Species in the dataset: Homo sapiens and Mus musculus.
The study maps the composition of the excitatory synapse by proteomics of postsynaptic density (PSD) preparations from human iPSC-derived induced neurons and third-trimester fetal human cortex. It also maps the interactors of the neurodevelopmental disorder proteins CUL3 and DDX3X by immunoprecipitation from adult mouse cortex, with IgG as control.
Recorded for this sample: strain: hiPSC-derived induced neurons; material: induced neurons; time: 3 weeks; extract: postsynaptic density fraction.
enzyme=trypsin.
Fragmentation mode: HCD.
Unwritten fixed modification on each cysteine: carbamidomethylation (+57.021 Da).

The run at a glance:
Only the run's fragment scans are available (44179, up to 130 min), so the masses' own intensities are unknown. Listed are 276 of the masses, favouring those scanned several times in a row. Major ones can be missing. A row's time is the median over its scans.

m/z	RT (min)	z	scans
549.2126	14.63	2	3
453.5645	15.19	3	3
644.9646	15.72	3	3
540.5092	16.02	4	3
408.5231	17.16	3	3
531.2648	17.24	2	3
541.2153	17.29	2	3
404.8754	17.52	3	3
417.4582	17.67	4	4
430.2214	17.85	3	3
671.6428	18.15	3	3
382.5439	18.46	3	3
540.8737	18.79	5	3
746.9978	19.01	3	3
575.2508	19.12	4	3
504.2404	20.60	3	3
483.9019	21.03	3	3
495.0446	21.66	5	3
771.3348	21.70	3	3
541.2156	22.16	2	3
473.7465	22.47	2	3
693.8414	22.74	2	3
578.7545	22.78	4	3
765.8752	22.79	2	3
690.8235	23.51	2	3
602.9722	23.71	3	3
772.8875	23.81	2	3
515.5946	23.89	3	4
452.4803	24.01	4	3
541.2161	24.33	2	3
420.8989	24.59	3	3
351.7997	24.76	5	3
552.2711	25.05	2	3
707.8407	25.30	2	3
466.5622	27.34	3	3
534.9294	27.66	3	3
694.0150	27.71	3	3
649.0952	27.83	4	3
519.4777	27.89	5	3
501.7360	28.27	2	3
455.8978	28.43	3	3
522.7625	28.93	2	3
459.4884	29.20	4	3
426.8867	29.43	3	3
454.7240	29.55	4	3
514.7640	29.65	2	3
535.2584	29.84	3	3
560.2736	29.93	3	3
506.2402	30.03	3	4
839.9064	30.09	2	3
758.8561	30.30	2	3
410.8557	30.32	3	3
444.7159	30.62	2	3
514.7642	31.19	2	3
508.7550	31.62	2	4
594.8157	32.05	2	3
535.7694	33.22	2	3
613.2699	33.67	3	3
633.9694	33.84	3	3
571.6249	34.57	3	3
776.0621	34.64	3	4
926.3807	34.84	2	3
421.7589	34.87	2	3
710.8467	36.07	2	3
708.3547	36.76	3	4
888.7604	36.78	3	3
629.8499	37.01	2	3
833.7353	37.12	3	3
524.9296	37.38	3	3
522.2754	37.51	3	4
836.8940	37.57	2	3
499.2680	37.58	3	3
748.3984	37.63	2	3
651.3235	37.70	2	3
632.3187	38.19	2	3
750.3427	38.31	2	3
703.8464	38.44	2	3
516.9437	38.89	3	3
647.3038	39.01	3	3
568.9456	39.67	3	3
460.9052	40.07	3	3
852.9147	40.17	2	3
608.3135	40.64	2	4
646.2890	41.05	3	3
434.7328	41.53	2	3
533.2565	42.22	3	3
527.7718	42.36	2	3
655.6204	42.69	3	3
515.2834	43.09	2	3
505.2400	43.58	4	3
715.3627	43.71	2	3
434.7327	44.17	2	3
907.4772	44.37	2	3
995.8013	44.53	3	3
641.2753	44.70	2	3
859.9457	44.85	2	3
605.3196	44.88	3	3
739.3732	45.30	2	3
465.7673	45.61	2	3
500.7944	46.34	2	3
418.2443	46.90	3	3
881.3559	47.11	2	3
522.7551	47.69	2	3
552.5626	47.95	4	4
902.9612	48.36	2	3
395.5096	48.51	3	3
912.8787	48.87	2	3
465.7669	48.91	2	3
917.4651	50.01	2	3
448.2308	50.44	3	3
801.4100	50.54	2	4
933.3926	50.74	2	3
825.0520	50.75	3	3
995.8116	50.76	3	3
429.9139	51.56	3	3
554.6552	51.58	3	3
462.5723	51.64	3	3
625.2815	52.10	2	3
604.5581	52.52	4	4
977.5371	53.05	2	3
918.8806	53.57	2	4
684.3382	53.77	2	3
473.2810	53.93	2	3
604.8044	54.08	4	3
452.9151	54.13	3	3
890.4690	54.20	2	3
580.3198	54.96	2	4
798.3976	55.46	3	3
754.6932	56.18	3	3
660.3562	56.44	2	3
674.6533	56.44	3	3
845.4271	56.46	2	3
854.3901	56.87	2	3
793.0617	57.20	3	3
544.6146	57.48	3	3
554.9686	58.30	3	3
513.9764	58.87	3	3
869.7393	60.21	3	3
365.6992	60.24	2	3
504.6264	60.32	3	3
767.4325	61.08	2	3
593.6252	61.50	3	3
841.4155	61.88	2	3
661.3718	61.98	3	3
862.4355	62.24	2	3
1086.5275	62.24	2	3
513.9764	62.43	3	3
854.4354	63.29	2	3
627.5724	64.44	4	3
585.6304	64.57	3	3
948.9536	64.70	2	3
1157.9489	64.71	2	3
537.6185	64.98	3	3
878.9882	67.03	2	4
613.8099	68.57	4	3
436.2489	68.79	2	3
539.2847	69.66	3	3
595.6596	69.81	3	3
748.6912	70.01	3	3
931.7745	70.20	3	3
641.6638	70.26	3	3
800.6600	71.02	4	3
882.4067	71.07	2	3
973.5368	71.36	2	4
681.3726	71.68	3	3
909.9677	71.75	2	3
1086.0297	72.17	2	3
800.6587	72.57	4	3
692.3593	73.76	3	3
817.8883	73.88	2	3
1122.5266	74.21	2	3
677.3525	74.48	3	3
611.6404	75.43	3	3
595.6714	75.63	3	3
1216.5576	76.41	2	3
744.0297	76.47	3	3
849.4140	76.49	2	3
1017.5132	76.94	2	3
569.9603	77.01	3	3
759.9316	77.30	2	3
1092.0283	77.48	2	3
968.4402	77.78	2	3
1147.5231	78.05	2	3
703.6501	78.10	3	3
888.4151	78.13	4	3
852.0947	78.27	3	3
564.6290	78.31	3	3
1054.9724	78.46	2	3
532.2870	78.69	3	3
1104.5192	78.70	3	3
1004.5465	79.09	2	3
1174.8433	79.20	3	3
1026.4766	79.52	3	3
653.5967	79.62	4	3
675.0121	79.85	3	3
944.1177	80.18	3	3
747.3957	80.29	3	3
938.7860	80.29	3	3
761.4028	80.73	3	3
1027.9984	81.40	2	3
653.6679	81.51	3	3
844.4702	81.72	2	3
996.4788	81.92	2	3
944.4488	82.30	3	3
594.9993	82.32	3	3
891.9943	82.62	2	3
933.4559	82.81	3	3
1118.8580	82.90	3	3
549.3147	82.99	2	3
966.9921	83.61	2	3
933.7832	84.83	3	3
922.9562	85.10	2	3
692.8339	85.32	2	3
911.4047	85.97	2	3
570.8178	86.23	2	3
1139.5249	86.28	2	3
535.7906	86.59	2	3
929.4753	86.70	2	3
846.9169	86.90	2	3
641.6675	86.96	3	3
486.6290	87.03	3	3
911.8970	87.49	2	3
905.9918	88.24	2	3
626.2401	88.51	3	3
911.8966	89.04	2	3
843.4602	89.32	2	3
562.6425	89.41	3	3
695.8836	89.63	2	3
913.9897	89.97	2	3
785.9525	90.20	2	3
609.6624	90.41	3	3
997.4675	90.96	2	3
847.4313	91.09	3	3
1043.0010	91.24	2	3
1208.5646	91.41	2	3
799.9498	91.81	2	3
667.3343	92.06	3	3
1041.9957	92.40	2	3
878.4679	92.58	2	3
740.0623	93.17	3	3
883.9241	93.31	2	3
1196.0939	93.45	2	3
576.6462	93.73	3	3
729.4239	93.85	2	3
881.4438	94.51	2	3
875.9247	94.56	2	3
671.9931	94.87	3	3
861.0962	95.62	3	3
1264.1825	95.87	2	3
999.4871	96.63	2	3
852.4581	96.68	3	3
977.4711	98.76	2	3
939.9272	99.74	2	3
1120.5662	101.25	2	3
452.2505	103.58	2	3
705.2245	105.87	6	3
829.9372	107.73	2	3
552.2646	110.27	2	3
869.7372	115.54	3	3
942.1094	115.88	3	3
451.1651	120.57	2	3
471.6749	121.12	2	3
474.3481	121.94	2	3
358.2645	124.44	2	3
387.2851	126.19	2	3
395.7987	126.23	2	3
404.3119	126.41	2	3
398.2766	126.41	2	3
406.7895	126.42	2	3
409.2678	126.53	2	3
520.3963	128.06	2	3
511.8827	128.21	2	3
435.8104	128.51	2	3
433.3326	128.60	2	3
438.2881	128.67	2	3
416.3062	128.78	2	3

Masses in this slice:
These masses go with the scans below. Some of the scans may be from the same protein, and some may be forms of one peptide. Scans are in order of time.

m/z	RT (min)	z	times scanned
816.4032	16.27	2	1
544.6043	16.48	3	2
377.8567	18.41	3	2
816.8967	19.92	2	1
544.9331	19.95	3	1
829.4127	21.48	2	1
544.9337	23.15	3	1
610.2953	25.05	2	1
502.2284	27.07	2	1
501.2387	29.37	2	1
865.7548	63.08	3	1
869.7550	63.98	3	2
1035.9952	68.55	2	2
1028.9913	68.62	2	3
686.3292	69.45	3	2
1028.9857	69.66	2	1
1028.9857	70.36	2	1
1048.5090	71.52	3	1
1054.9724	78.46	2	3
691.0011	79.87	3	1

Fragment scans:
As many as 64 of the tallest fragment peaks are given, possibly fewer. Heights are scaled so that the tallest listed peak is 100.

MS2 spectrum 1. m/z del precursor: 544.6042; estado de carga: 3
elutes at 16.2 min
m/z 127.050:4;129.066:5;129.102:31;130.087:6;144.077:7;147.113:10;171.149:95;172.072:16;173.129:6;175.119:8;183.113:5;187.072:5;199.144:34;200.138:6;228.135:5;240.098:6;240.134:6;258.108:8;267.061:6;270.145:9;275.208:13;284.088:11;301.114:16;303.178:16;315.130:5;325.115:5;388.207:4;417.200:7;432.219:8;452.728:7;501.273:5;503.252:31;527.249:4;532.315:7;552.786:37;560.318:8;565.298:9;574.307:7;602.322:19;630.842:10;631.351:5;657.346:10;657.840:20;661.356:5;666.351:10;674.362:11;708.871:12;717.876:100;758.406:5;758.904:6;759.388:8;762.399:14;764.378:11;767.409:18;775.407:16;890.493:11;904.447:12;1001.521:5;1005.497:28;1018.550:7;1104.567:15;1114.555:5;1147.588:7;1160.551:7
Peak identities:
y1+ +R	175.119
y2+ +Q	303.178
y3+ +E	432.219
y4+ +K	560.318
y6+ +SQ	775.407
y6++	388.207
y7+ +E	904.447
y7++	452.728
y8+ +T	1005.497
y8++	503.252
y9+ +V	1104.567
y9++	552.786
y10++ +V	602.322
y11++ +Q	666.351
y13++ +GE	759.388
b2+ +NG	172.072
b3+ +E	301.114
y11-H2O++	657.346
y11-NH3++	657.840
b3-NH3+	284.088
a2+	144.077
internal-GEQ	315.130
internal-VTES	417.200
Candidate: NGEQVVTESQKEQR
How sure: very high
Alternative assignments: none found
Protein: a variant or close relative of Peripherin (PRPH, P41219)

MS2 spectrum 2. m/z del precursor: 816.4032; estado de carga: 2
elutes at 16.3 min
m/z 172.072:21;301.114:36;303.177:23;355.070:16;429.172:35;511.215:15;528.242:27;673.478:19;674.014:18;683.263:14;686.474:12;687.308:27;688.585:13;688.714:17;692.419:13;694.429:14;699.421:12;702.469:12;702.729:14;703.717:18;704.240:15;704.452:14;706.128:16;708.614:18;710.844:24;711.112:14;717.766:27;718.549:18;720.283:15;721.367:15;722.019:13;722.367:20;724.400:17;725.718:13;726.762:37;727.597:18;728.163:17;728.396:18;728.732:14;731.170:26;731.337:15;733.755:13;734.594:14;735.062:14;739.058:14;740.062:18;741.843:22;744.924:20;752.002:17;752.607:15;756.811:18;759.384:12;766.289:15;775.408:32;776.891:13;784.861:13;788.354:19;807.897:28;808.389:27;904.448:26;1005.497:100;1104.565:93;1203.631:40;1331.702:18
Same neutral mass as scan 1, at another charge and at about the same time. Shared peaks include scan 1's b2+, b3+, y2+, y6+, y7+, y8+, y9+ and y13++.
Peak identities:
y2+ +QR	303.177
y6+	775.408
y7+ +E	904.448
y8+ +T	1005.497
y9+ +V	1104.565
y10+ +V	1203.631
y11+ +Q	1331.702
y13++ +GE	759.384
b2+ +NG	172.072
b3+ +E	301.114
b4+ +Q	429.172
b5+ +V	528.242
b5-NH3+	511.215
p-NH3++	807.897
Candidate: NGEQVVTESQKEQR
How sure: very high
Alternative assignments: none found
Protein: a variant or close relative of Peripherin (PRPH, P41219)

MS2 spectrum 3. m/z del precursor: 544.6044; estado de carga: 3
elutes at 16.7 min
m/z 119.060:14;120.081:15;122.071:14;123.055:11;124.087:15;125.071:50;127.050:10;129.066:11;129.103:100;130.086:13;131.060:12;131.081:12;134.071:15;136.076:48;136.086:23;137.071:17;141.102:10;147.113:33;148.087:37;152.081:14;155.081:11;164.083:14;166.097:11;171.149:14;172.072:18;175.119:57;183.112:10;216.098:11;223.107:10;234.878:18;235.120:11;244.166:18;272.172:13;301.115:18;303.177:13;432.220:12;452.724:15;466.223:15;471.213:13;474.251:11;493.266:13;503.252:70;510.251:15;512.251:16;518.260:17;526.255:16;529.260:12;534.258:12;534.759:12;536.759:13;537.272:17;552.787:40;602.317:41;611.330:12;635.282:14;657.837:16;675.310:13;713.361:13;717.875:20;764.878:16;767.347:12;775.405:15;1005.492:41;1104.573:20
The same neutral mass as scan 2, in a different charge state and at about the same time. Shared peaks include that scan's b2+, b3+, y2+, y6+, y8+ and y9+.
Peak identities:
y1+ +R	175.119
y2+ +Q	303.177
y3+ +E	432.220
y6+ +SQK	775.405
y7++ +E	452.724
y8+ +T	1005.492
y8++	503.252
y9+ +V	1104.573
y9++	552.787
y10++ +V	602.317
b2+ +NG	172.072
b3+ +E	301.115
y11-NH3++	657.837
Candidate: NGEQVVTESQKEQR
How sure: very high
Alternative assignments: none found
Protein: a variant or close relative of Peripherin (PRPH, P41219)

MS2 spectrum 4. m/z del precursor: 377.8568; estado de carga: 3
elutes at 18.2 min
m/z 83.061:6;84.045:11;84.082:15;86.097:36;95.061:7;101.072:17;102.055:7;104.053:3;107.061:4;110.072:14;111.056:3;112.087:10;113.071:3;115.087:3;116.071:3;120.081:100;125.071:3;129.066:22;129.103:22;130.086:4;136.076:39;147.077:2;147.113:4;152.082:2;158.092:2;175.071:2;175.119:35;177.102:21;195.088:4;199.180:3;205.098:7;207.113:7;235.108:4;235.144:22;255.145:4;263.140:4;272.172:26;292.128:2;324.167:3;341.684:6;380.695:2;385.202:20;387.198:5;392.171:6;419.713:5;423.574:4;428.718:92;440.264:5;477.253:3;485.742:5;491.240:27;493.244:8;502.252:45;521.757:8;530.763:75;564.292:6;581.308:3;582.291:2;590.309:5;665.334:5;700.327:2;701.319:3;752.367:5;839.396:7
Peak identities:
y1+ +R	175.119
y5++	341.684
y6++ +S	385.202
y7++ +S	428.718
y8++ +F	502.252
y9++ +G	530.763
b2+ +AG	129.066
y1-NH3+	158.092
y3-NH3+	477.253
y4-NH3+	564.292
y5-NH3+	665.334
y6-NH3+	752.367
y7-NH3+	839.396
y7-H2O++	419.713
y8-H2O++	493.244
y9-H2O++	521.757
b2-H2O+	111.056
a2+	101.072
internal-SS-CO	147.077
internal-SS	175.071
internal-GF-CO	177.102
internal-GF	205.098
internal-FS-CO	207.113
internal-FS	235.108
internal-GFS	292.128
imm. R-NH3	112.087
imm. F	120.081
imm. Y	136.076
Candidate: AGFSSTSYRR
How sure: very high
Alternative assignments: none found
Protein: Peripherin (PRPH, P41219)

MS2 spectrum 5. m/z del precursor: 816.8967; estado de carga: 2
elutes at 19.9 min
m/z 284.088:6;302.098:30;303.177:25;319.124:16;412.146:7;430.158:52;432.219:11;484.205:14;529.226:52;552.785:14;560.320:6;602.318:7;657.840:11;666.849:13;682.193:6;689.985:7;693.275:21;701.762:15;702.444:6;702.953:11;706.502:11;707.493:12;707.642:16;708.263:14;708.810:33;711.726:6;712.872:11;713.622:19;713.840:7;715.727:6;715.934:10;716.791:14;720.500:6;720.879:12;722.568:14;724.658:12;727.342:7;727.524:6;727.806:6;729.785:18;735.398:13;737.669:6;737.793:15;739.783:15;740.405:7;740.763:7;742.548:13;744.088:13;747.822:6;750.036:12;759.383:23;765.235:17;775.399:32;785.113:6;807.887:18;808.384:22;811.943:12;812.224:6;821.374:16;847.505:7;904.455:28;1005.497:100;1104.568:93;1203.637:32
Relative to scan 2, this peptide measures about 0.99 Da heavier. Recurring here: that scan's y2+, y6+, y7+, y8+, y9+, y10+ and y13++. Shifted by that mass: scan 2's b3+ to 302.098, b4+ to 430.158, b5+ to 529.226.
Peak identities:
y2+ +QR	303.177
y3+ +E	432.219
y4+ +K	560.320
y6+ +SQ	775.399
y7+ +E	904.455
y8+ +T	1005.497
y9+ +V	1104.568
y9++	552.785
y10+ +V	1203.637
y10++	602.318
y13++ +GEQ	759.383
b3+ +N[Deamidated]GE	302.098
b4+ +Q	430.158
b5+ +V	529.226
y11-NH3++	657.840
b3-H2O+	284.088
b4-H2O+	412.146
p-H2O++	807.887
p-NH3++	808.384
Candidate: N[Deamidated]GEQVVTESQKEQR
How sure: very high
Alternative assignments: none found
Protein: a variant or close relative of Peripherin (PRPH, P41219)

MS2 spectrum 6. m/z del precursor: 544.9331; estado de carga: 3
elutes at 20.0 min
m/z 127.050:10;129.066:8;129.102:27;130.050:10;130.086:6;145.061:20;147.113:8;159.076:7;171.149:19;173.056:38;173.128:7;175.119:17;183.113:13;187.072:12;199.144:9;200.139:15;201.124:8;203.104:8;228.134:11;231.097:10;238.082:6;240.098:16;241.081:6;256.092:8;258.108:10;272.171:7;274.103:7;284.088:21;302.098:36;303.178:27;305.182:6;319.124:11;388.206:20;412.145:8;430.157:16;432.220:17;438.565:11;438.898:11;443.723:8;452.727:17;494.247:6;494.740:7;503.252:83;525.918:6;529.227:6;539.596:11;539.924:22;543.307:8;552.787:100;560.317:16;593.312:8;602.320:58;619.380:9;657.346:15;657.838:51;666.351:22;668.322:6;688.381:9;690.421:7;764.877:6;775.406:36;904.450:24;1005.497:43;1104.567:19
Same neutral mass as scan 5, at another charge and at about the same time. The peaks in common include scan 5's y3+, y4+, y6+, y7+, y8+, y9+, y9++ and y10++.
Peak identities:
y1+ +R	175.119
y2+ +Q	303.178
y3+ +E	432.220
y4+ +K	560.317
y5+ +Q	688.381
y6+ +S	775.406
y6++	388.206
y7+ +E	904.450
y7++	452.727
y8+ +T	1005.497
y8++	503.252
y9+ +V	1104.567
y9++	552.787
y10++ +V	602.320
y11++ +Q	666.351
b2+ +N[Deamidated]G	173.056
b3+ +E	302.098
b4+ +Q	430.157
b5+ +V	529.227
y7-H2O++	443.723
y8-H2O++	494.247
y8-NH3++	494.740
y10-H2O++	593.312
y11-H2O++	657.346
y11-NH3++	657.838
b3-H2O+	284.088
b4-H2O+	412.145
a2+	145.061
a3+	274.103
internal-GE-CO	159.076
internal-VV-CO	171.149
internal-VT-CO	173.128
internal-VT-H2O	183.113
internal-GE	187.072
internal-VV	199.144
internal-QV-CO	200.139
internal-VT	201.124
internal-TE-CO	203.104
internal-QV	228.134
internal-TE	231.097
internal-EQ-H2O	240.098
internal-EQ	258.108
Candidate: N[Deamidated]GEQVVTESQKEQR
How sure: very high
Alternative assignments: none found
Protein: a variant or close relative of Peripherin (PRPH, P41219)

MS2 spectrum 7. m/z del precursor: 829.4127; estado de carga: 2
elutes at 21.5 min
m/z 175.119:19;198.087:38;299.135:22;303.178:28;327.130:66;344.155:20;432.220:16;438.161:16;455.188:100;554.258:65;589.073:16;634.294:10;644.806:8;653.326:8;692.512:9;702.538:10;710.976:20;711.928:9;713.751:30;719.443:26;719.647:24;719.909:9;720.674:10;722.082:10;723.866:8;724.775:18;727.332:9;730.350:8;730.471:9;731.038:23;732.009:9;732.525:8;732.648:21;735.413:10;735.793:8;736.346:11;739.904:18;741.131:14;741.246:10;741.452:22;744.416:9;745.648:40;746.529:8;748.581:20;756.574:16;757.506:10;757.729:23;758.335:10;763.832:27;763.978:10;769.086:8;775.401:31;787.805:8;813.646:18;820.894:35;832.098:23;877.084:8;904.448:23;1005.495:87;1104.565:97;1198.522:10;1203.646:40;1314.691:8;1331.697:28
Relative to scan 2, this peptide measures about 26.02 Da heavier. The peaks in common include that scan's y2+, y6+, y7+, y8+, y9+ and y11+. Moved by the same mass: scan 2's b2+ to 198.087, b3+ to 327.130, b4+ to 455.188, b5+ to 554.258.
Peak identities:
y1+ +R	175.119
y2+ +Q	303.178
y3+ +E	432.220
y6+ +SQK	775.401
y7+ +E	904.448
y8+ +T	1005.495
y9+ +V	1104.565
y11+ +QV	1331.697
b2+ +[Delta:H(2)C(2)]-NG	198.087
b3+ +E	327.130
b4+ +Q	455.188
b5+ +V	554.258
b6+ +V	653.326
b4-NH3+	438.161
a3+	299.135
p-NH3++	820.894
Candidate: [Delta:H(2)C(2)]-NGEQVVTESQKEQR
How sure: high
Alternative assignments: none found
Protein: a variant or close relative of Peripherin (PRPH, P41219)

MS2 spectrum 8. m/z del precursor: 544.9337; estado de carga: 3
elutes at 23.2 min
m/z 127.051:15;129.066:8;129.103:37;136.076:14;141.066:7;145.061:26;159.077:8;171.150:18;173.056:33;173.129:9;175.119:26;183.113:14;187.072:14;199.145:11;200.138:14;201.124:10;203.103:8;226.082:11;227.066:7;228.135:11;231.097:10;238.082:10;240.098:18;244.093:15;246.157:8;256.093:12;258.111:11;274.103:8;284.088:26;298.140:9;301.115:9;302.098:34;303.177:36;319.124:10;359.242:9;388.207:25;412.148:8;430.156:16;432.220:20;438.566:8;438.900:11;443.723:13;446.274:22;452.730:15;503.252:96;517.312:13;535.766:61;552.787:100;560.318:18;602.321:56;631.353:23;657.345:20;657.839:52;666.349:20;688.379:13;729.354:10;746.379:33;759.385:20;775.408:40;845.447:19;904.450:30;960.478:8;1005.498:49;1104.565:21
Same neutral mass as scan 5, in a different charge state, but 3 min later. Shared peaks include scan 5's y4+, y6+, y7+, y8+, y9+, y9++, y10++ and y13++.
Peak identities:
y1+ +R	175.119
y2+ +Q	303.177
y3+ +E	432.220
y4+ +K	560.318
y5+ +Q	688.379
y6+ +S	775.408
y6++	388.207
y7+ +E	904.450
y7++	452.730
y8+ +T	1005.498
y8++	503.252
y9+ +V	1104.565
y9++	552.787
y10++ +V	602.321
y11++ +Q	666.349
y13++ +GE	759.385
b2+ +N[Deamidated]G	173.056
b3+ +E	302.098
b4+ +Q	430.156
y7-H2O++	443.723
y11-H2O++	657.345
y11-NH3++	657.839
b3-H2O+	284.088
b4-H2O+	412.148
a2+	145.061
a3+	274.103
internal-GE-CO	159.077
internal-VV-CO	171.150
internal-VT-CO	173.129
internal-VT-H2O	183.113
internal-GE	187.072
internal-VV	199.145
internal-QV-CO	200.138
internal-VT	201.124
internal-TE-CO	203.103
internal-QV	228.135
internal-TE	231.097
internal-EQ-H2O	240.098
internal-EQ	258.111
Candidate: N[Deamidated]GEQVVTESQKEQR
How sure: very high
Alternative assignments: none found
Protein: a variant or close relative of Peripherin (PRPH, P41219)

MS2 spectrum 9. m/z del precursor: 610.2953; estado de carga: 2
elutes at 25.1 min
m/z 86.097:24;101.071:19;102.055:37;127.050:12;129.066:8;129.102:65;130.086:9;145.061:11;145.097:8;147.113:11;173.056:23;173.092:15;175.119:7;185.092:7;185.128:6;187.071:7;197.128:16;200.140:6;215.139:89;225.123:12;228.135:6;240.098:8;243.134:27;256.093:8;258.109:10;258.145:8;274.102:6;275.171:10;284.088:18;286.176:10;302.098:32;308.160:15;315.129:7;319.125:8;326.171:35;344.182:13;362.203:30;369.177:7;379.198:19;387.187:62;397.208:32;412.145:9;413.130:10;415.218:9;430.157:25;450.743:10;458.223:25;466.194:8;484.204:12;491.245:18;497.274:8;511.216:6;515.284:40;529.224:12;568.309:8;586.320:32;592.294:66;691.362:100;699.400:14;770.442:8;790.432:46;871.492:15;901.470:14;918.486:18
Relative to scan 6, this peptide measures about 413.20 Da lighter. Recurring here: that scan's b2+, b3+, b4+ and b5+. Moved by the same mass: scan 6's y4+ to 147.113 (y1+ here), y5+ to 275.171 (y2+ here), y6+ to 362.203 (y3+ here), y7+ to 491.245 (y4+ here), y8+ to 592.294 (y5+ here).
Peak identities:
y1+ +K	147.113
y2+ +Q	275.171
y3+ +S	362.203
y4+ +E	491.245
y5+ +T	592.294
y6+ +V	691.362
y7+ +V	790.432
y8+ +Q	918.486
b2+ +N[Deamidated]G	173.056
b3+ +E	302.098
b4+ +Q	430.157
b5+ +V	529.224
y1-H2O+	129.102
y1-NH3+	130.086
y2-NH3+	258.145
y8-NH3+	901.470
y8-H2O++	450.743
b3-H2O+	284.088
b4-H2O+	412.145
b4-NH3+	413.130
b5-H2O+	511.216
a2+	145.061
a3+	274.102
internal-GEQ	315.129
imm. Q	101.071
imm. E	102.055
Candidate: N[Deamidated]GEQVVTESQK
How sure: very high
Alternative assignments: none found
Protein: a variant or close relative of Peripherin (PRPH, P41219)

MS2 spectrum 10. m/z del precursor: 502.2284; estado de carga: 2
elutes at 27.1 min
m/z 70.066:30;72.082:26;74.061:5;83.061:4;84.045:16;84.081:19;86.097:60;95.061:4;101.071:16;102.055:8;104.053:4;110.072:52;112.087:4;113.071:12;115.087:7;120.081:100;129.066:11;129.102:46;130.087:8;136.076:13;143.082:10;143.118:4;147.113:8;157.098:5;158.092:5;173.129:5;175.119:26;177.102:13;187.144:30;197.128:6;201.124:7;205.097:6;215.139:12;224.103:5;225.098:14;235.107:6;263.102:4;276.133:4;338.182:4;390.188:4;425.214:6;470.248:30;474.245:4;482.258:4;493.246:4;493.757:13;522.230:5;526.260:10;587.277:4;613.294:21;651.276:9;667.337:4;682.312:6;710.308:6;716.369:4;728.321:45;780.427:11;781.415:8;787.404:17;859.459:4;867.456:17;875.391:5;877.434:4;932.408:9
Peak identities:
y1+ +R	175.119
y2+ +Y	338.182
y3+ +S	425.214
y4+ +T	526.260
y5+ +S	613.294
y6+ +S[Formyl]	728.321
y7+ +F	875.391
y8+ +G	932.408
b2+ +AG	129.066
b3+ +F	276.133
y1-NH3+	158.092
y6-H2O+	710.308
a2+	101.071
imm. T	74.061
imm. R-NH3	112.087
imm. F	120.081
imm. Y	136.076
Candidate: AGFS[Formyl]STSYR
How sure: high
Alternative assignments: none found
Protein: Peripherin (PRPH, P41219)

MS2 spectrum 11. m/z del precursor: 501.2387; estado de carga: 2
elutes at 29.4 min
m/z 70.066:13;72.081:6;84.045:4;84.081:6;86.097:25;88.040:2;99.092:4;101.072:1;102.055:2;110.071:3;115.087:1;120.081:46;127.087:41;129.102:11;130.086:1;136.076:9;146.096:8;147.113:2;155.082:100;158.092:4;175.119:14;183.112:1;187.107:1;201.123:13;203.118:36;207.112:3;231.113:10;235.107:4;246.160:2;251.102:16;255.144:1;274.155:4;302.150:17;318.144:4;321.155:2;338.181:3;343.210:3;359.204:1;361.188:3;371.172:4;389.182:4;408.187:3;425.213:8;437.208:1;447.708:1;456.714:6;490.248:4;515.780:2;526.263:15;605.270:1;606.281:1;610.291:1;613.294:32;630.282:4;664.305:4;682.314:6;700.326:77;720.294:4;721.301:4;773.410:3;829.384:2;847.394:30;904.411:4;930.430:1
Relative to scan 10, this peptide measures about 1.98 Da lighter. Shared peaks include that scan's y1+, y2+, y3+, y4+ and y5+.
Peak identities:
y1+ +R	175.119
y2+ +Y	338.181
y3+ +S	425.213
y4+ +T	526.263
y5+ +S	613.294
y6+ +S	700.326
y7+ +F	847.394
y8+ +G	904.411
b2+ +[Delta:H(2)C(2)]-AG	155.082
b3+ +F	302.150
b4+ +S	389.182
y1-NH3+	158.092
y2-NH3+	321.155
y3-NH3+	408.187
y6-H2O+	682.314
y7-H2O+	829.384
b4-H2O+	371.172
a1+	70.066
a2+	127.087
a3+	274.155
a4+	361.188
internal-FS-CO	207.112
internal-FS	235.107
internal-SY	251.102
imm. F	120.081
imm. Y	136.076
Candidate: [Delta:H(2)C(2)]-AGFSSTSYR
How sure: high
Alternative assignments: none found
Protein: Peripherin (PRPH, P41219)

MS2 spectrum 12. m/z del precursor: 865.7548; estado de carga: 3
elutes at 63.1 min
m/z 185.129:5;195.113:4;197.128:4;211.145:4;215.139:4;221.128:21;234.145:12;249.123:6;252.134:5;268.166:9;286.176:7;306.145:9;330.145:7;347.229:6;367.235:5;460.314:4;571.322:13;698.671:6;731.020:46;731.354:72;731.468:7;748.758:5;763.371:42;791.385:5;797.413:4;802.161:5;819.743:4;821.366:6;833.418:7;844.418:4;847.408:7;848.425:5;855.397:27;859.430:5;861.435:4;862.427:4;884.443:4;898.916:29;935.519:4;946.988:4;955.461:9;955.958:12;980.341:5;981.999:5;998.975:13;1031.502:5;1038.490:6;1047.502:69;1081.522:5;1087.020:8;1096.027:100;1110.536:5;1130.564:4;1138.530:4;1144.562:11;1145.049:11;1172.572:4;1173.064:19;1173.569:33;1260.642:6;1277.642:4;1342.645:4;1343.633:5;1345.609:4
Peak identities:
y16++	855.397
y17++ +S	898.916
y18++ +L	955.461
y19++ +S	998.975
y20++ +P	1047.502
y21++ +P	1096.027
y22++ +P	1144.562
y22+++	763.371
y23++ +G	1173.064
b2+ +TF	249.123
b3+ +G	306.145
b8+	797.413
b9+ +S	884.443
y20-H2O++	1038.490
y21-H2O++	1087.020
a2+	221.128
internal-PP	195.113
internal-GPP	252.134
y18++ isotope	955.958
y23++ isotope	1173.569
Candidate: TFGPPPSLSPGAFSYSSSSRFSSSR as its M+2 isotope
How sure: high
Alternative assignments: none found
Protein: Peripherin (PRPH, P41219)

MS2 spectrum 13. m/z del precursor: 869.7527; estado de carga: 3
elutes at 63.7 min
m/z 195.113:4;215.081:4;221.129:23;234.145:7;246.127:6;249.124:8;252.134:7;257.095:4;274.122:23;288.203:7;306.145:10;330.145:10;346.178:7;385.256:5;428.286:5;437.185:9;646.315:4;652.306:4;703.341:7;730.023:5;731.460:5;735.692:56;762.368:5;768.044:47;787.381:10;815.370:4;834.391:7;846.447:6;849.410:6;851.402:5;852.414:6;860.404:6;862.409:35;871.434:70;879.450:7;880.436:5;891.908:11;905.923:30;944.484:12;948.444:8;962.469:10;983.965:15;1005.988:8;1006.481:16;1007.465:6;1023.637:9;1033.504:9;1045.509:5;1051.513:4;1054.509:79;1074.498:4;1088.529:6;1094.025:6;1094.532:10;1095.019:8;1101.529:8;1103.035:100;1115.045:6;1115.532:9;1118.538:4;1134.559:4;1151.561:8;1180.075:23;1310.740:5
Peak identities:
y10+	1101.529
y16++	862.409
y17++ +S	905.923
y18++ +L	962.469
y19++ +S	1005.988
y20++ +P	1054.509
y21++ +P	1103.035
y22++ +P	1151.561
y22+++	768.044
y23++ +G	1180.075
b2+ +TF	249.124
b3+ +G	306.145
y20-H2O++	1045.509
y21-H2O++	1094.025
y21-NH3++	1094.532
a2+	221.129
internal-PP	195.113
internal-GPP	252.134
y19++ isotope	1006.481
Candidate: TFGPPPSLSPGAFSYSSSSR[Methyl]FSSSR
How sure: very low
Alternative assignments: none found
Protein: Peripherin (PRPH, P41219), if the peptide is right

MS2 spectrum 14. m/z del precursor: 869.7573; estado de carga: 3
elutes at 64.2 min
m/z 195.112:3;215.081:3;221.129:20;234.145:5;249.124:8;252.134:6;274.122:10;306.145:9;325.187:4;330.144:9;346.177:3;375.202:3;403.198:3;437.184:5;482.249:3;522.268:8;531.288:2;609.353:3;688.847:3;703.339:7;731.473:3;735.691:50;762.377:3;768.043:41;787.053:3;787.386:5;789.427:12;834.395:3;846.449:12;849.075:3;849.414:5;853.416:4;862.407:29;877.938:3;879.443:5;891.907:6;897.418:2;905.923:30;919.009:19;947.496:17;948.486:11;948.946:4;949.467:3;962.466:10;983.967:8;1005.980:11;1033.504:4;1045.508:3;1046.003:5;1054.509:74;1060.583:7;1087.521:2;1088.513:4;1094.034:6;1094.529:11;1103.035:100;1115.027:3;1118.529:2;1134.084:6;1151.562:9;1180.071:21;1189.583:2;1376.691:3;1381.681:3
Peak identities: nothing assigned
Candidate: no confident match

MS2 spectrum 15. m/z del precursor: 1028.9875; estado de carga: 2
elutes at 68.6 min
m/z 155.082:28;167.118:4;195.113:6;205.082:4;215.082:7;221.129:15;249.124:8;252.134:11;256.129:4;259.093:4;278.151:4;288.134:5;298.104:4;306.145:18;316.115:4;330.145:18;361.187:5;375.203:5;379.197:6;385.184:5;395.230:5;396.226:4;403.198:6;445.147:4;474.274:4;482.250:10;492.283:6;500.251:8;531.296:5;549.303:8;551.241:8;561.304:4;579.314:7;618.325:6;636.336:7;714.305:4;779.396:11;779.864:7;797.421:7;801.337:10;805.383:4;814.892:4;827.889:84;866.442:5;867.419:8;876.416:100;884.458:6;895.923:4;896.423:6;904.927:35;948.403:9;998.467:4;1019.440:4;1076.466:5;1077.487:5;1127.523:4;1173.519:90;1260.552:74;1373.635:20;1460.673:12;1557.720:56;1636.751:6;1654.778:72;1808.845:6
Peak identities:
y5+	551.241
y6+ +Y	714.305
y7+ +S	801.337
y8+ +F	948.403
y9+ +A	1019.440
y10+ +G	1076.466
y11+ +P	1173.519
y12+ +S	1260.552
y13+ +L	1373.635
y14+ +S	1460.673
y15+ +P	1557.720
y16+ +P	1654.778
y16++	827.889
y17++ +P	876.416
y18+ +G	1808.845
y18++	904.927
b2+ +TF	249.124
b3+ +G	306.145
b4+ +P	403.198
b5+ +P	500.251
b8+ +PSL	797.421
b9+ +S	884.458
y16-H2O+	1636.751
y17-H2O++	867.419
y18-H2O++	895.923
b3-H2O+	288.134
b4-H2O+	385.184
b9-H2O+	866.442
a2+	221.129
a3+	278.151
a4+	375.203
internal-GP	155.082
internal-PP-CO	167.118
internal-PP	195.113
internal-GPP	252.134
internal-PPPS	379.197
internal-PPSL	395.230
internal-PPPSL	492.283
internal-PPPSLS	579.314
y18-H2O++ isotope	896.423
Candidate: TFGPPPSLSPGAFSYSS[Formyl]SSR
How sure: very low
Alternative assignments: TFGPPPSLSPGAFSYSSS[Formyl]SR - very low; TFGPPPSLSPGAFSYSSSS[Formyl]R - very low; TFGPPPSLSPGAFSYS[Formyl]SSSR - very low
Same sequence; the site is what is uncertain.
Protein: Peripherin (PRPH, P41219)

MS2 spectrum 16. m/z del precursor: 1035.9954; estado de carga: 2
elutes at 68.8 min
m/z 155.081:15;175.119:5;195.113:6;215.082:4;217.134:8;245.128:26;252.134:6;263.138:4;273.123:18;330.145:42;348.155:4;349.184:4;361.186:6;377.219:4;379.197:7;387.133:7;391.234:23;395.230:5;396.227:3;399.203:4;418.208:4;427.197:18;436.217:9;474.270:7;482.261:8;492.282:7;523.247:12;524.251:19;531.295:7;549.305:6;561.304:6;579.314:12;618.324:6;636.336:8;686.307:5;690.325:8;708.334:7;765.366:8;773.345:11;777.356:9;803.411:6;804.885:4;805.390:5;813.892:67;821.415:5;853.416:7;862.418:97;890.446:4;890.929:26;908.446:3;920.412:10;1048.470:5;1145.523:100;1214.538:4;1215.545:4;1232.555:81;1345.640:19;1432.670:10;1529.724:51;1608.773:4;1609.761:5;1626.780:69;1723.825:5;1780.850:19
Peak identities:
y1+ +R	175.119
y3+ +SS	349.184
y4+ +S	436.217
y5+ +S	523.247
y6+ +Y	686.307
y7+ +S	773.345
y8+ +F	920.412
y10+ +GA	1048.470
y11+ +P	1145.523
y12+ +S	1232.555
y13+ +L	1345.640
y14+ +S	1432.670
y15+ +P	1529.724
y15++	765.366
y16+ +P	1626.780
y16++	813.892
y17+ +P	1723.825
y17++	862.418
y18+ +G	1780.850
y18++	890.929
b3+ +[Acetyl]-TFG	348.155
y4-H2O+	418.208
y12-H2O+	1214.538
y16-H2O+	1608.773
y16-NH3+	1609.761
y16-H2O++	804.885
y17-H2O++	853.416
b2-H2O+	273.123
b3-H2O+	330.145
b4-H2O+	427.197
b5-H2O+	524.251
b7-H2O+	708.334
b8-H2O+	821.415
b9-H2O+	908.446
a2+	263.138
internal-GP	155.081
internal-PP	195.113
internal-GPP	252.134
internal-PPPS	379.197
internal-PPSL	395.230
internal-FGPP	399.203
internal-PPSLS	482.261
internal-PPPSL	492.282
internal-PPPSLS	579.314
y16-H2O++ isotope	805.390
y12-H2O+ isotope	1215.545
Candidate: [Acetyl]-TFGPPPSLSPGAFSYSSSSR
How sure: very low
Alternative assignments: none found
Protein: Peripherin (PRPH, P41219), if the peptide is right

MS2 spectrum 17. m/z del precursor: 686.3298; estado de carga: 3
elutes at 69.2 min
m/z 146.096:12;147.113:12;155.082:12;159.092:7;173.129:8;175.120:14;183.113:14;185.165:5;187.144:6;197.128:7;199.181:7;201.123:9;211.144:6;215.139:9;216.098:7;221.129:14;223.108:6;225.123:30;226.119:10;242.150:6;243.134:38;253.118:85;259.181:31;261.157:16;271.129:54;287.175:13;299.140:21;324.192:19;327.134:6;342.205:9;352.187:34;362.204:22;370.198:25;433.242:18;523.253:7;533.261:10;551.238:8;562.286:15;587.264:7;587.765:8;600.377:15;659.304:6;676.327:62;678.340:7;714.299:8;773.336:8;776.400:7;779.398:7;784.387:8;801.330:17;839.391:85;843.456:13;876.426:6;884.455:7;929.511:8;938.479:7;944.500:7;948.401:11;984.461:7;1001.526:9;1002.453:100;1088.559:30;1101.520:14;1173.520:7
Peak identities:
y1+ +R	175.120
y5+	551.238
y6+ +Y	714.299
y7+ +S	801.330
y8+ +F	948.401
y11+ +PGA	1173.520
y11++	587.264
y17++	876.426
b9+	884.455
b8-H2O+	779.398
a2+	221.129
y11++ isotope	587.765
Candidate: TFGPPPSLSPGAFSYS[Formyl]SSSR
How sure: very low
Alternative assignments: TFGPPPSLSPGAFSYSS[Formyl]SSR - very low; TFGPPPSLSPGAFSYSSS[Formyl]SR - very low; TFGPPPSLSPGAFSYSSSS[Formyl]R - very low
Same sequence; the site is what is uncertain.
Protein: Peripherin (PRPH, P41219), if the peptide is right

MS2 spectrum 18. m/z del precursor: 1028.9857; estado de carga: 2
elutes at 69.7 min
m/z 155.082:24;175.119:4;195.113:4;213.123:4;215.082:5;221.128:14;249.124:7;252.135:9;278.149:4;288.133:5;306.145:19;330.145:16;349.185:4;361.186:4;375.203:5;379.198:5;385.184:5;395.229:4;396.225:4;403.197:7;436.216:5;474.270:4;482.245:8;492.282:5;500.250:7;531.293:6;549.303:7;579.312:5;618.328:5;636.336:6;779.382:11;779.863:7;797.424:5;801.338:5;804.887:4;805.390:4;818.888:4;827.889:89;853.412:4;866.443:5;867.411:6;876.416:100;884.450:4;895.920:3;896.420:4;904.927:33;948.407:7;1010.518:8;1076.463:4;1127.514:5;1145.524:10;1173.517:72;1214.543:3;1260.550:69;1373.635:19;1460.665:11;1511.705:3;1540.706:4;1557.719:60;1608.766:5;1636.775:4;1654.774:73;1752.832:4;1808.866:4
Peak identities:
y1+ +R	175.119
y3+ +SS	349.185
y4+ +S	436.216
y7+ +SYS[Formyl]	801.338
y8+ +F	948.407
y10+ +GA	1076.463
y11+ +P	1173.517
y12+ +S	1260.550
y13+ +L	1373.635
y14+ +S	1460.665
y15+ +P	1557.719
y16+ +P	1654.774
y16++	827.889
y17++ +P	876.416
y18++ +G	904.927
b2+ +TF	249.124
b3+ +G	306.145
b4+ +P	403.197
b5+ +P	500.250
b8+ +PSL	797.424
b9+ +S	884.450
y15-NH3+	1540.706
y16-H2O+	1636.775
y16-H2O++	818.888
y17-H2O++	867.411
y18-H2O++	895.920
y18-NH3++	896.420
b3-H2O+	288.133
b4-H2O+	385.184
b5-H2O+	482.245
b9-H2O+	866.443
a2+	221.128
a3+	278.149
a4+	375.203
internal-GP	155.082
internal-PP	195.113
internal-GPP	252.135
internal-PPPS	379.198
internal-PPSL	395.229
internal-PPPSL	492.282
internal-PPPSLS	579.312
Candidate: TFGPPPSLSPGAFSYS[Formyl]SSSR
How sure: low
Alternative assignments: TFGPPPSLSPGAFS[Formyl]YSSSSR - low
Same sequence; the site is what is uncertain.
Protein: Peripherin (PRPH, P41219)

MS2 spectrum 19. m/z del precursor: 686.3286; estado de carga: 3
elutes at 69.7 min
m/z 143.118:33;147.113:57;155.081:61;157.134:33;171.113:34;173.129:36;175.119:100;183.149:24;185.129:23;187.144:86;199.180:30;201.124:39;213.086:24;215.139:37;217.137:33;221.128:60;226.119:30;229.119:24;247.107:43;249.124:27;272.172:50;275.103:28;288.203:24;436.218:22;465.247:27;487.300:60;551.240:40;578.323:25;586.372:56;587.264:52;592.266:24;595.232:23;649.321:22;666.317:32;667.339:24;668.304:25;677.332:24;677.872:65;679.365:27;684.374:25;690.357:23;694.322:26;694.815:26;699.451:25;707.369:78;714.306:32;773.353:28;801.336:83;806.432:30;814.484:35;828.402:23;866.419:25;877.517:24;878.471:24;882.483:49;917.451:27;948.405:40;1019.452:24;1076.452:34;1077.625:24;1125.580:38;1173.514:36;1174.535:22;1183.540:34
Peak identities:
y1+ +R	175.119
y4+ +SSS	436.218
y5+ +S[Formyl]	551.240
y6+ +Y	714.306
y7+ +S	801.336
y8+ +F	948.405
y9+ +A	1019.452
y10+ +G	1076.452
y11+ +P	1173.514
y11++	587.264
b2+ +TF	249.124
b7-H2O+	666.317
a2+	221.128
internal-PGA	226.119
Candidate: TFGPPPSLSPGAFSYS[Formyl]SSSR
How sure: moderate
Alternative assignments: TFGPPPSLSPGAFSYSS[Formyl]SSR - very low; TFGPPPSLSPGAFSYSSS[Formyl]SR - very low; TFGPPPSLSPGAFSYSSSS[Formyl]R - very low
Same sequence; the site is what is uncertain.
Protein: Peripherin (PRPH, P41219)

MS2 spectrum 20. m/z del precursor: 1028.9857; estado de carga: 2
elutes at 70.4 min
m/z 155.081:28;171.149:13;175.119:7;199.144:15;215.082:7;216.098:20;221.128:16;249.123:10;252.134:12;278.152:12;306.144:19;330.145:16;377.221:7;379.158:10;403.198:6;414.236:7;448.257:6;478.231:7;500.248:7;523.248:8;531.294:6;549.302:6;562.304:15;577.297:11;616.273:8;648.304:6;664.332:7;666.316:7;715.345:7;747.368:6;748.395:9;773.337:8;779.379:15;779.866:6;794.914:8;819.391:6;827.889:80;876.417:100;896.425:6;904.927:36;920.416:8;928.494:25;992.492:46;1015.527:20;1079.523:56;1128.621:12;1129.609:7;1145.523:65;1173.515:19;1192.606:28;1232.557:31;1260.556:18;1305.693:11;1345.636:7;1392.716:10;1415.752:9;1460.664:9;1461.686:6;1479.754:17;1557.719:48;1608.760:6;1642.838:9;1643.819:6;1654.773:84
Peak identities:
y1+ +R	175.119
y5+	523.248
y7+ +SY	773.337
y8+ +F	920.416
y11+ +PGA	1145.523
y12+ +S	1232.557
y13+ +L	1345.636
y14+ +S[Formyl]	1460.664
y15+ +P	1557.719
y16+ +P	1654.773
y16++	827.889
y17++ +P	876.417
y18++ +G	904.927
b2+ +TF	249.123
b3+ +G	306.144
b4+ +P	403.198
b5+ +P	500.248
a2+	221.128
a3+	278.152
internal-GP	155.081
internal-GPP	252.134
Candidate: TFGPPPS[Formyl]LSPGAFSYSSSSR
How sure: moderate
Alternative assignments: TFGPPPSLS[Formyl]PGAFSYSSSSR - very low
Same sequence; the site is what is uncertain.
Protein: Peripherin (PRPH, P41219)

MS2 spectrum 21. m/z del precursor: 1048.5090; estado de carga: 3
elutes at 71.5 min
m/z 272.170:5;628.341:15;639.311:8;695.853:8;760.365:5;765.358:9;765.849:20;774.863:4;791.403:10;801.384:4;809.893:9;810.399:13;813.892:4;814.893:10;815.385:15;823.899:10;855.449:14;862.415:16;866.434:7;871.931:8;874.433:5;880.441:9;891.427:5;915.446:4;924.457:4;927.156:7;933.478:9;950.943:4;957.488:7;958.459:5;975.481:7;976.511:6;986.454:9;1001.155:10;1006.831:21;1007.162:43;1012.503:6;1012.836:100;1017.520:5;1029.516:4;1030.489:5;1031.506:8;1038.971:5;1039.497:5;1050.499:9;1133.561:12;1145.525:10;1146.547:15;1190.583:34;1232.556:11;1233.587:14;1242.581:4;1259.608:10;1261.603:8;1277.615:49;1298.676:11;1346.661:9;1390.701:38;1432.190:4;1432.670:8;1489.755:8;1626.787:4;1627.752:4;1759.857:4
Peak identities:
y11+	1145.525
y12+ +S	1232.556
y14+ +SL	1432.670
y15++ +P	765.358
y16+ +P	1626.787
y16++	813.892
y17++ +P	862.415
y25++	1346.661
Candidate: AGFSSTSYRRTFGPPPSLSPGAFSYSSSSR as its M+2 isotope
How sure: low
Alternative assignments: none found
Protein: Peripherin (PRPH, P41219), if the peptide is right

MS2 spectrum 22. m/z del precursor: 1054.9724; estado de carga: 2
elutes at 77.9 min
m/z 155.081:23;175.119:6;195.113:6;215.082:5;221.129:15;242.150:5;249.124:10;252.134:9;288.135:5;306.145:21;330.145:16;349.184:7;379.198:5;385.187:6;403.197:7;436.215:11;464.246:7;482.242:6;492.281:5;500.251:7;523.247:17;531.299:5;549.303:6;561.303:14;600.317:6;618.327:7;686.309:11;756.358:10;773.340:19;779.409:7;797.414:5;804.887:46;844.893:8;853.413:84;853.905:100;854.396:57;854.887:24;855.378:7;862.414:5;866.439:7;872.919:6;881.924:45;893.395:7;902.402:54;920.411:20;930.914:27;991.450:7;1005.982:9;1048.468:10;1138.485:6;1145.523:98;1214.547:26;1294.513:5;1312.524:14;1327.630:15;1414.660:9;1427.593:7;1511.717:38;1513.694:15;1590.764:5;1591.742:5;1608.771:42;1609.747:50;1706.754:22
Peak identities:
y1+ +R	175.119
y3+ +SS	349.184
y4+ +S	436.215
y5+ +S	523.247
y6+ +Y	686.309
y7+ +S	773.340
y8+ +F	920.411
y9+ +A	991.450
y10+ +G	1048.468
y11+ +P	1145.523
y12+ +S[Phospho]	1312.524
y16+	1706.754
y17++ +P	902.402
y18++ +G	930.914
b2+ +TF	249.124
b3+ +G	306.145
b4+ +P	403.197
b5+ +P	500.251
b8+ +PSL	797.414
y12-H3PO4+	1214.547
y12-H2O+	1294.513
y13-H3PO4+	1327.630
y14-H3PO4+	1414.660
y15-H3PO4+	1511.717
y15-H3PO4++	756.358
y16-H3PO4+	1608.771
y16-H3PO4++	804.887
y17-H3PO4++	853.413
y17-H2O++	893.395
y18-H3PO4++	881.924
b3-H2O+	288.135
b4-H2O+	385.187
b5-H2O+	482.242
b8-H2O+	779.409
b9-H3PO4+	866.439
a2+	221.129
p-H3PO4++	1005.982
internal-GP	155.081
internal-PP	195.113
internal-GPP	252.134
internal-PPPS	379.198
internal-PPPSL	492.281
Candidate: TFGPPPSLS[Phospho]PGAFSYSSSSR
How sure: very high
Alternative assignments: none found
Protein: Peripherin (PRPH, P41219)

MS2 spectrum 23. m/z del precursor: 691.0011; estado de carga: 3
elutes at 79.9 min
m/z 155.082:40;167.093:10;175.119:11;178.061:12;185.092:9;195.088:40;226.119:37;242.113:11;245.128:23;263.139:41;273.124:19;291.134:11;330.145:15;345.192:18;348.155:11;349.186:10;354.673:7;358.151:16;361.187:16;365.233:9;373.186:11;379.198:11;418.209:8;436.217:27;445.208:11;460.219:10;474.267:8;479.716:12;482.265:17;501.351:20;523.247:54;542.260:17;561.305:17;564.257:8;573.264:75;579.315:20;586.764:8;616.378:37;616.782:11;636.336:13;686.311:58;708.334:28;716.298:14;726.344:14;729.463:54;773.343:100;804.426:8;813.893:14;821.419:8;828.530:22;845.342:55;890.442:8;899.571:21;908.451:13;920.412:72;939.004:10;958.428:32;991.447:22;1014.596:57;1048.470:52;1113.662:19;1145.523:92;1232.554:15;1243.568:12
Against scan 22, the neutral mass is about 37.95 Da lighter. The peaks in common include scan 22's y4+, y5+, y6+, y7+, y8+, y9+, y10+ and y11+.
Peak identities:
y1+ +R	175.119
y3+ +SS	349.186
y4+ +S	436.217
y5+ +S	523.247
y6+ +Y	686.311
y7+ +S	773.343
y8+ +F	920.412
y9+ +A	991.447
y10+ +G	1048.470
y11+ +P	1145.523
y11++	573.264
y12+ +S	1232.554
y12++	616.782
y16++	813.893
b2+ +[Acetyl]-TF	291.134
b3+ +G	348.155
b4+ +P	445.208
b5+ +P	542.260
b7+ +PS	726.344
y4-H2O+	418.209
y11-H2O++	564.257
b2-H2O+	273.124
b3-H2O+	330.145
b7-H2O+	708.334
b8-H2O+	821.419
b9-H2O+	908.451
a2+	263.139
internal-GP	155.082
internal-PS	185.092
internal-PGA	226.119
internal-SPG	242.113
internal-PGAF	373.186
internal-PPPS	379.198
internal-PGAFS	460.219
internal-PPPSLS	579.315
Candidate: [Acetyl]-TFGPPPSLSPGAFSYSSSSR
How sure: moderate
Alternative assignments: none found
Protein: Peripherin (PRPH, P41219), if the peptide is right

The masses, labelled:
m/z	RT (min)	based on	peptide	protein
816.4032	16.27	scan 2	NGEQVVTESQKEQR	a variant or close relative of PRPH
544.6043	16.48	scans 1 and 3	NGEQVVTESQKEQR	a variant or close relative of PRPH
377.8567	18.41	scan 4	AGFSSTSYRR	PRPH
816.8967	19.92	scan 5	N[Deamidated]GEQVVTESQKEQR	a variant or close relative of PRPH
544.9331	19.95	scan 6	N[Deamidated]GEQVVTESQKEQR	a variant or close relative of PRPH
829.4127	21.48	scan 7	[Delta:H(2)C(2)]-NGEQVVTESQKEQR	a variant or close relative of PRPH
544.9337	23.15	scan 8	N[Deamidated]GEQVVTESQKEQR	a variant or close relative of PRPH
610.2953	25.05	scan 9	N[Deamidated]GEQVVTESQK	a variant or close relative of PRPH
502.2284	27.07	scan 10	AGFS[Formyl]STSYR	PRPH
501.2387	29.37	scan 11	[Delta:H(2)C(2)]-AGFSSTSYR	PRPH
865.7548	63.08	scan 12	TFGPPPSLSPGAFSYSSSSRFSSSR as its M+2 isotope	PRPH
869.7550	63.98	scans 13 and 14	TFGPPPSLSPGAFSYSSSSR[Methyl]FSSSR (only a guess)	PRPH, if the peptide is right
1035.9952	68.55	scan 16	[Acetyl]-TFGPPPSLSPGAFSYSSSSR (only a guess)	PRPH, if the peptide is right
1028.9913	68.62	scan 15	TFGPPPSLSPGAFSYSS[Formyl]SSR (site uncertain)	PRPH
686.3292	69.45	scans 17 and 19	TFGPPPSLSPGAFSYS[Formyl]SSSR (site uncertain)	PRPH
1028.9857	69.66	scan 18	TFGPPPSLSPGAFSYS[Formyl]SSSR (site uncertain)	PRPH
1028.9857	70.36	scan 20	TFGPPPS[Formyl]LSPGAFSYSSSSR (site uncertain)	PRPH
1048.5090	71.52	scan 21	AGFSSTSYRRTFGPPPSLSPGAFSYSSSSR as its M+2 isotope (uncertain)	PRPH, if the peptide is right
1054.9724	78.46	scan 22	TFGPPPSLS[Phospho]PGAFSYSSSSR	PRPH
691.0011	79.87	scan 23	[Acetyl]-TFGPPPSLSPGAFSYSSSSR (uncertain)	PRPH, if the peptide is right

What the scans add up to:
- Scans 1, 2, 3, 4, 5, 6, 7, 8, 9, 10, 11, 12, 15, 18, 19, 20 and 22: 6 peptides of Peripherin (PRPH, P41219) or of its close relatives. Scans 13, 16, 17, 21 and 23 may belong here too.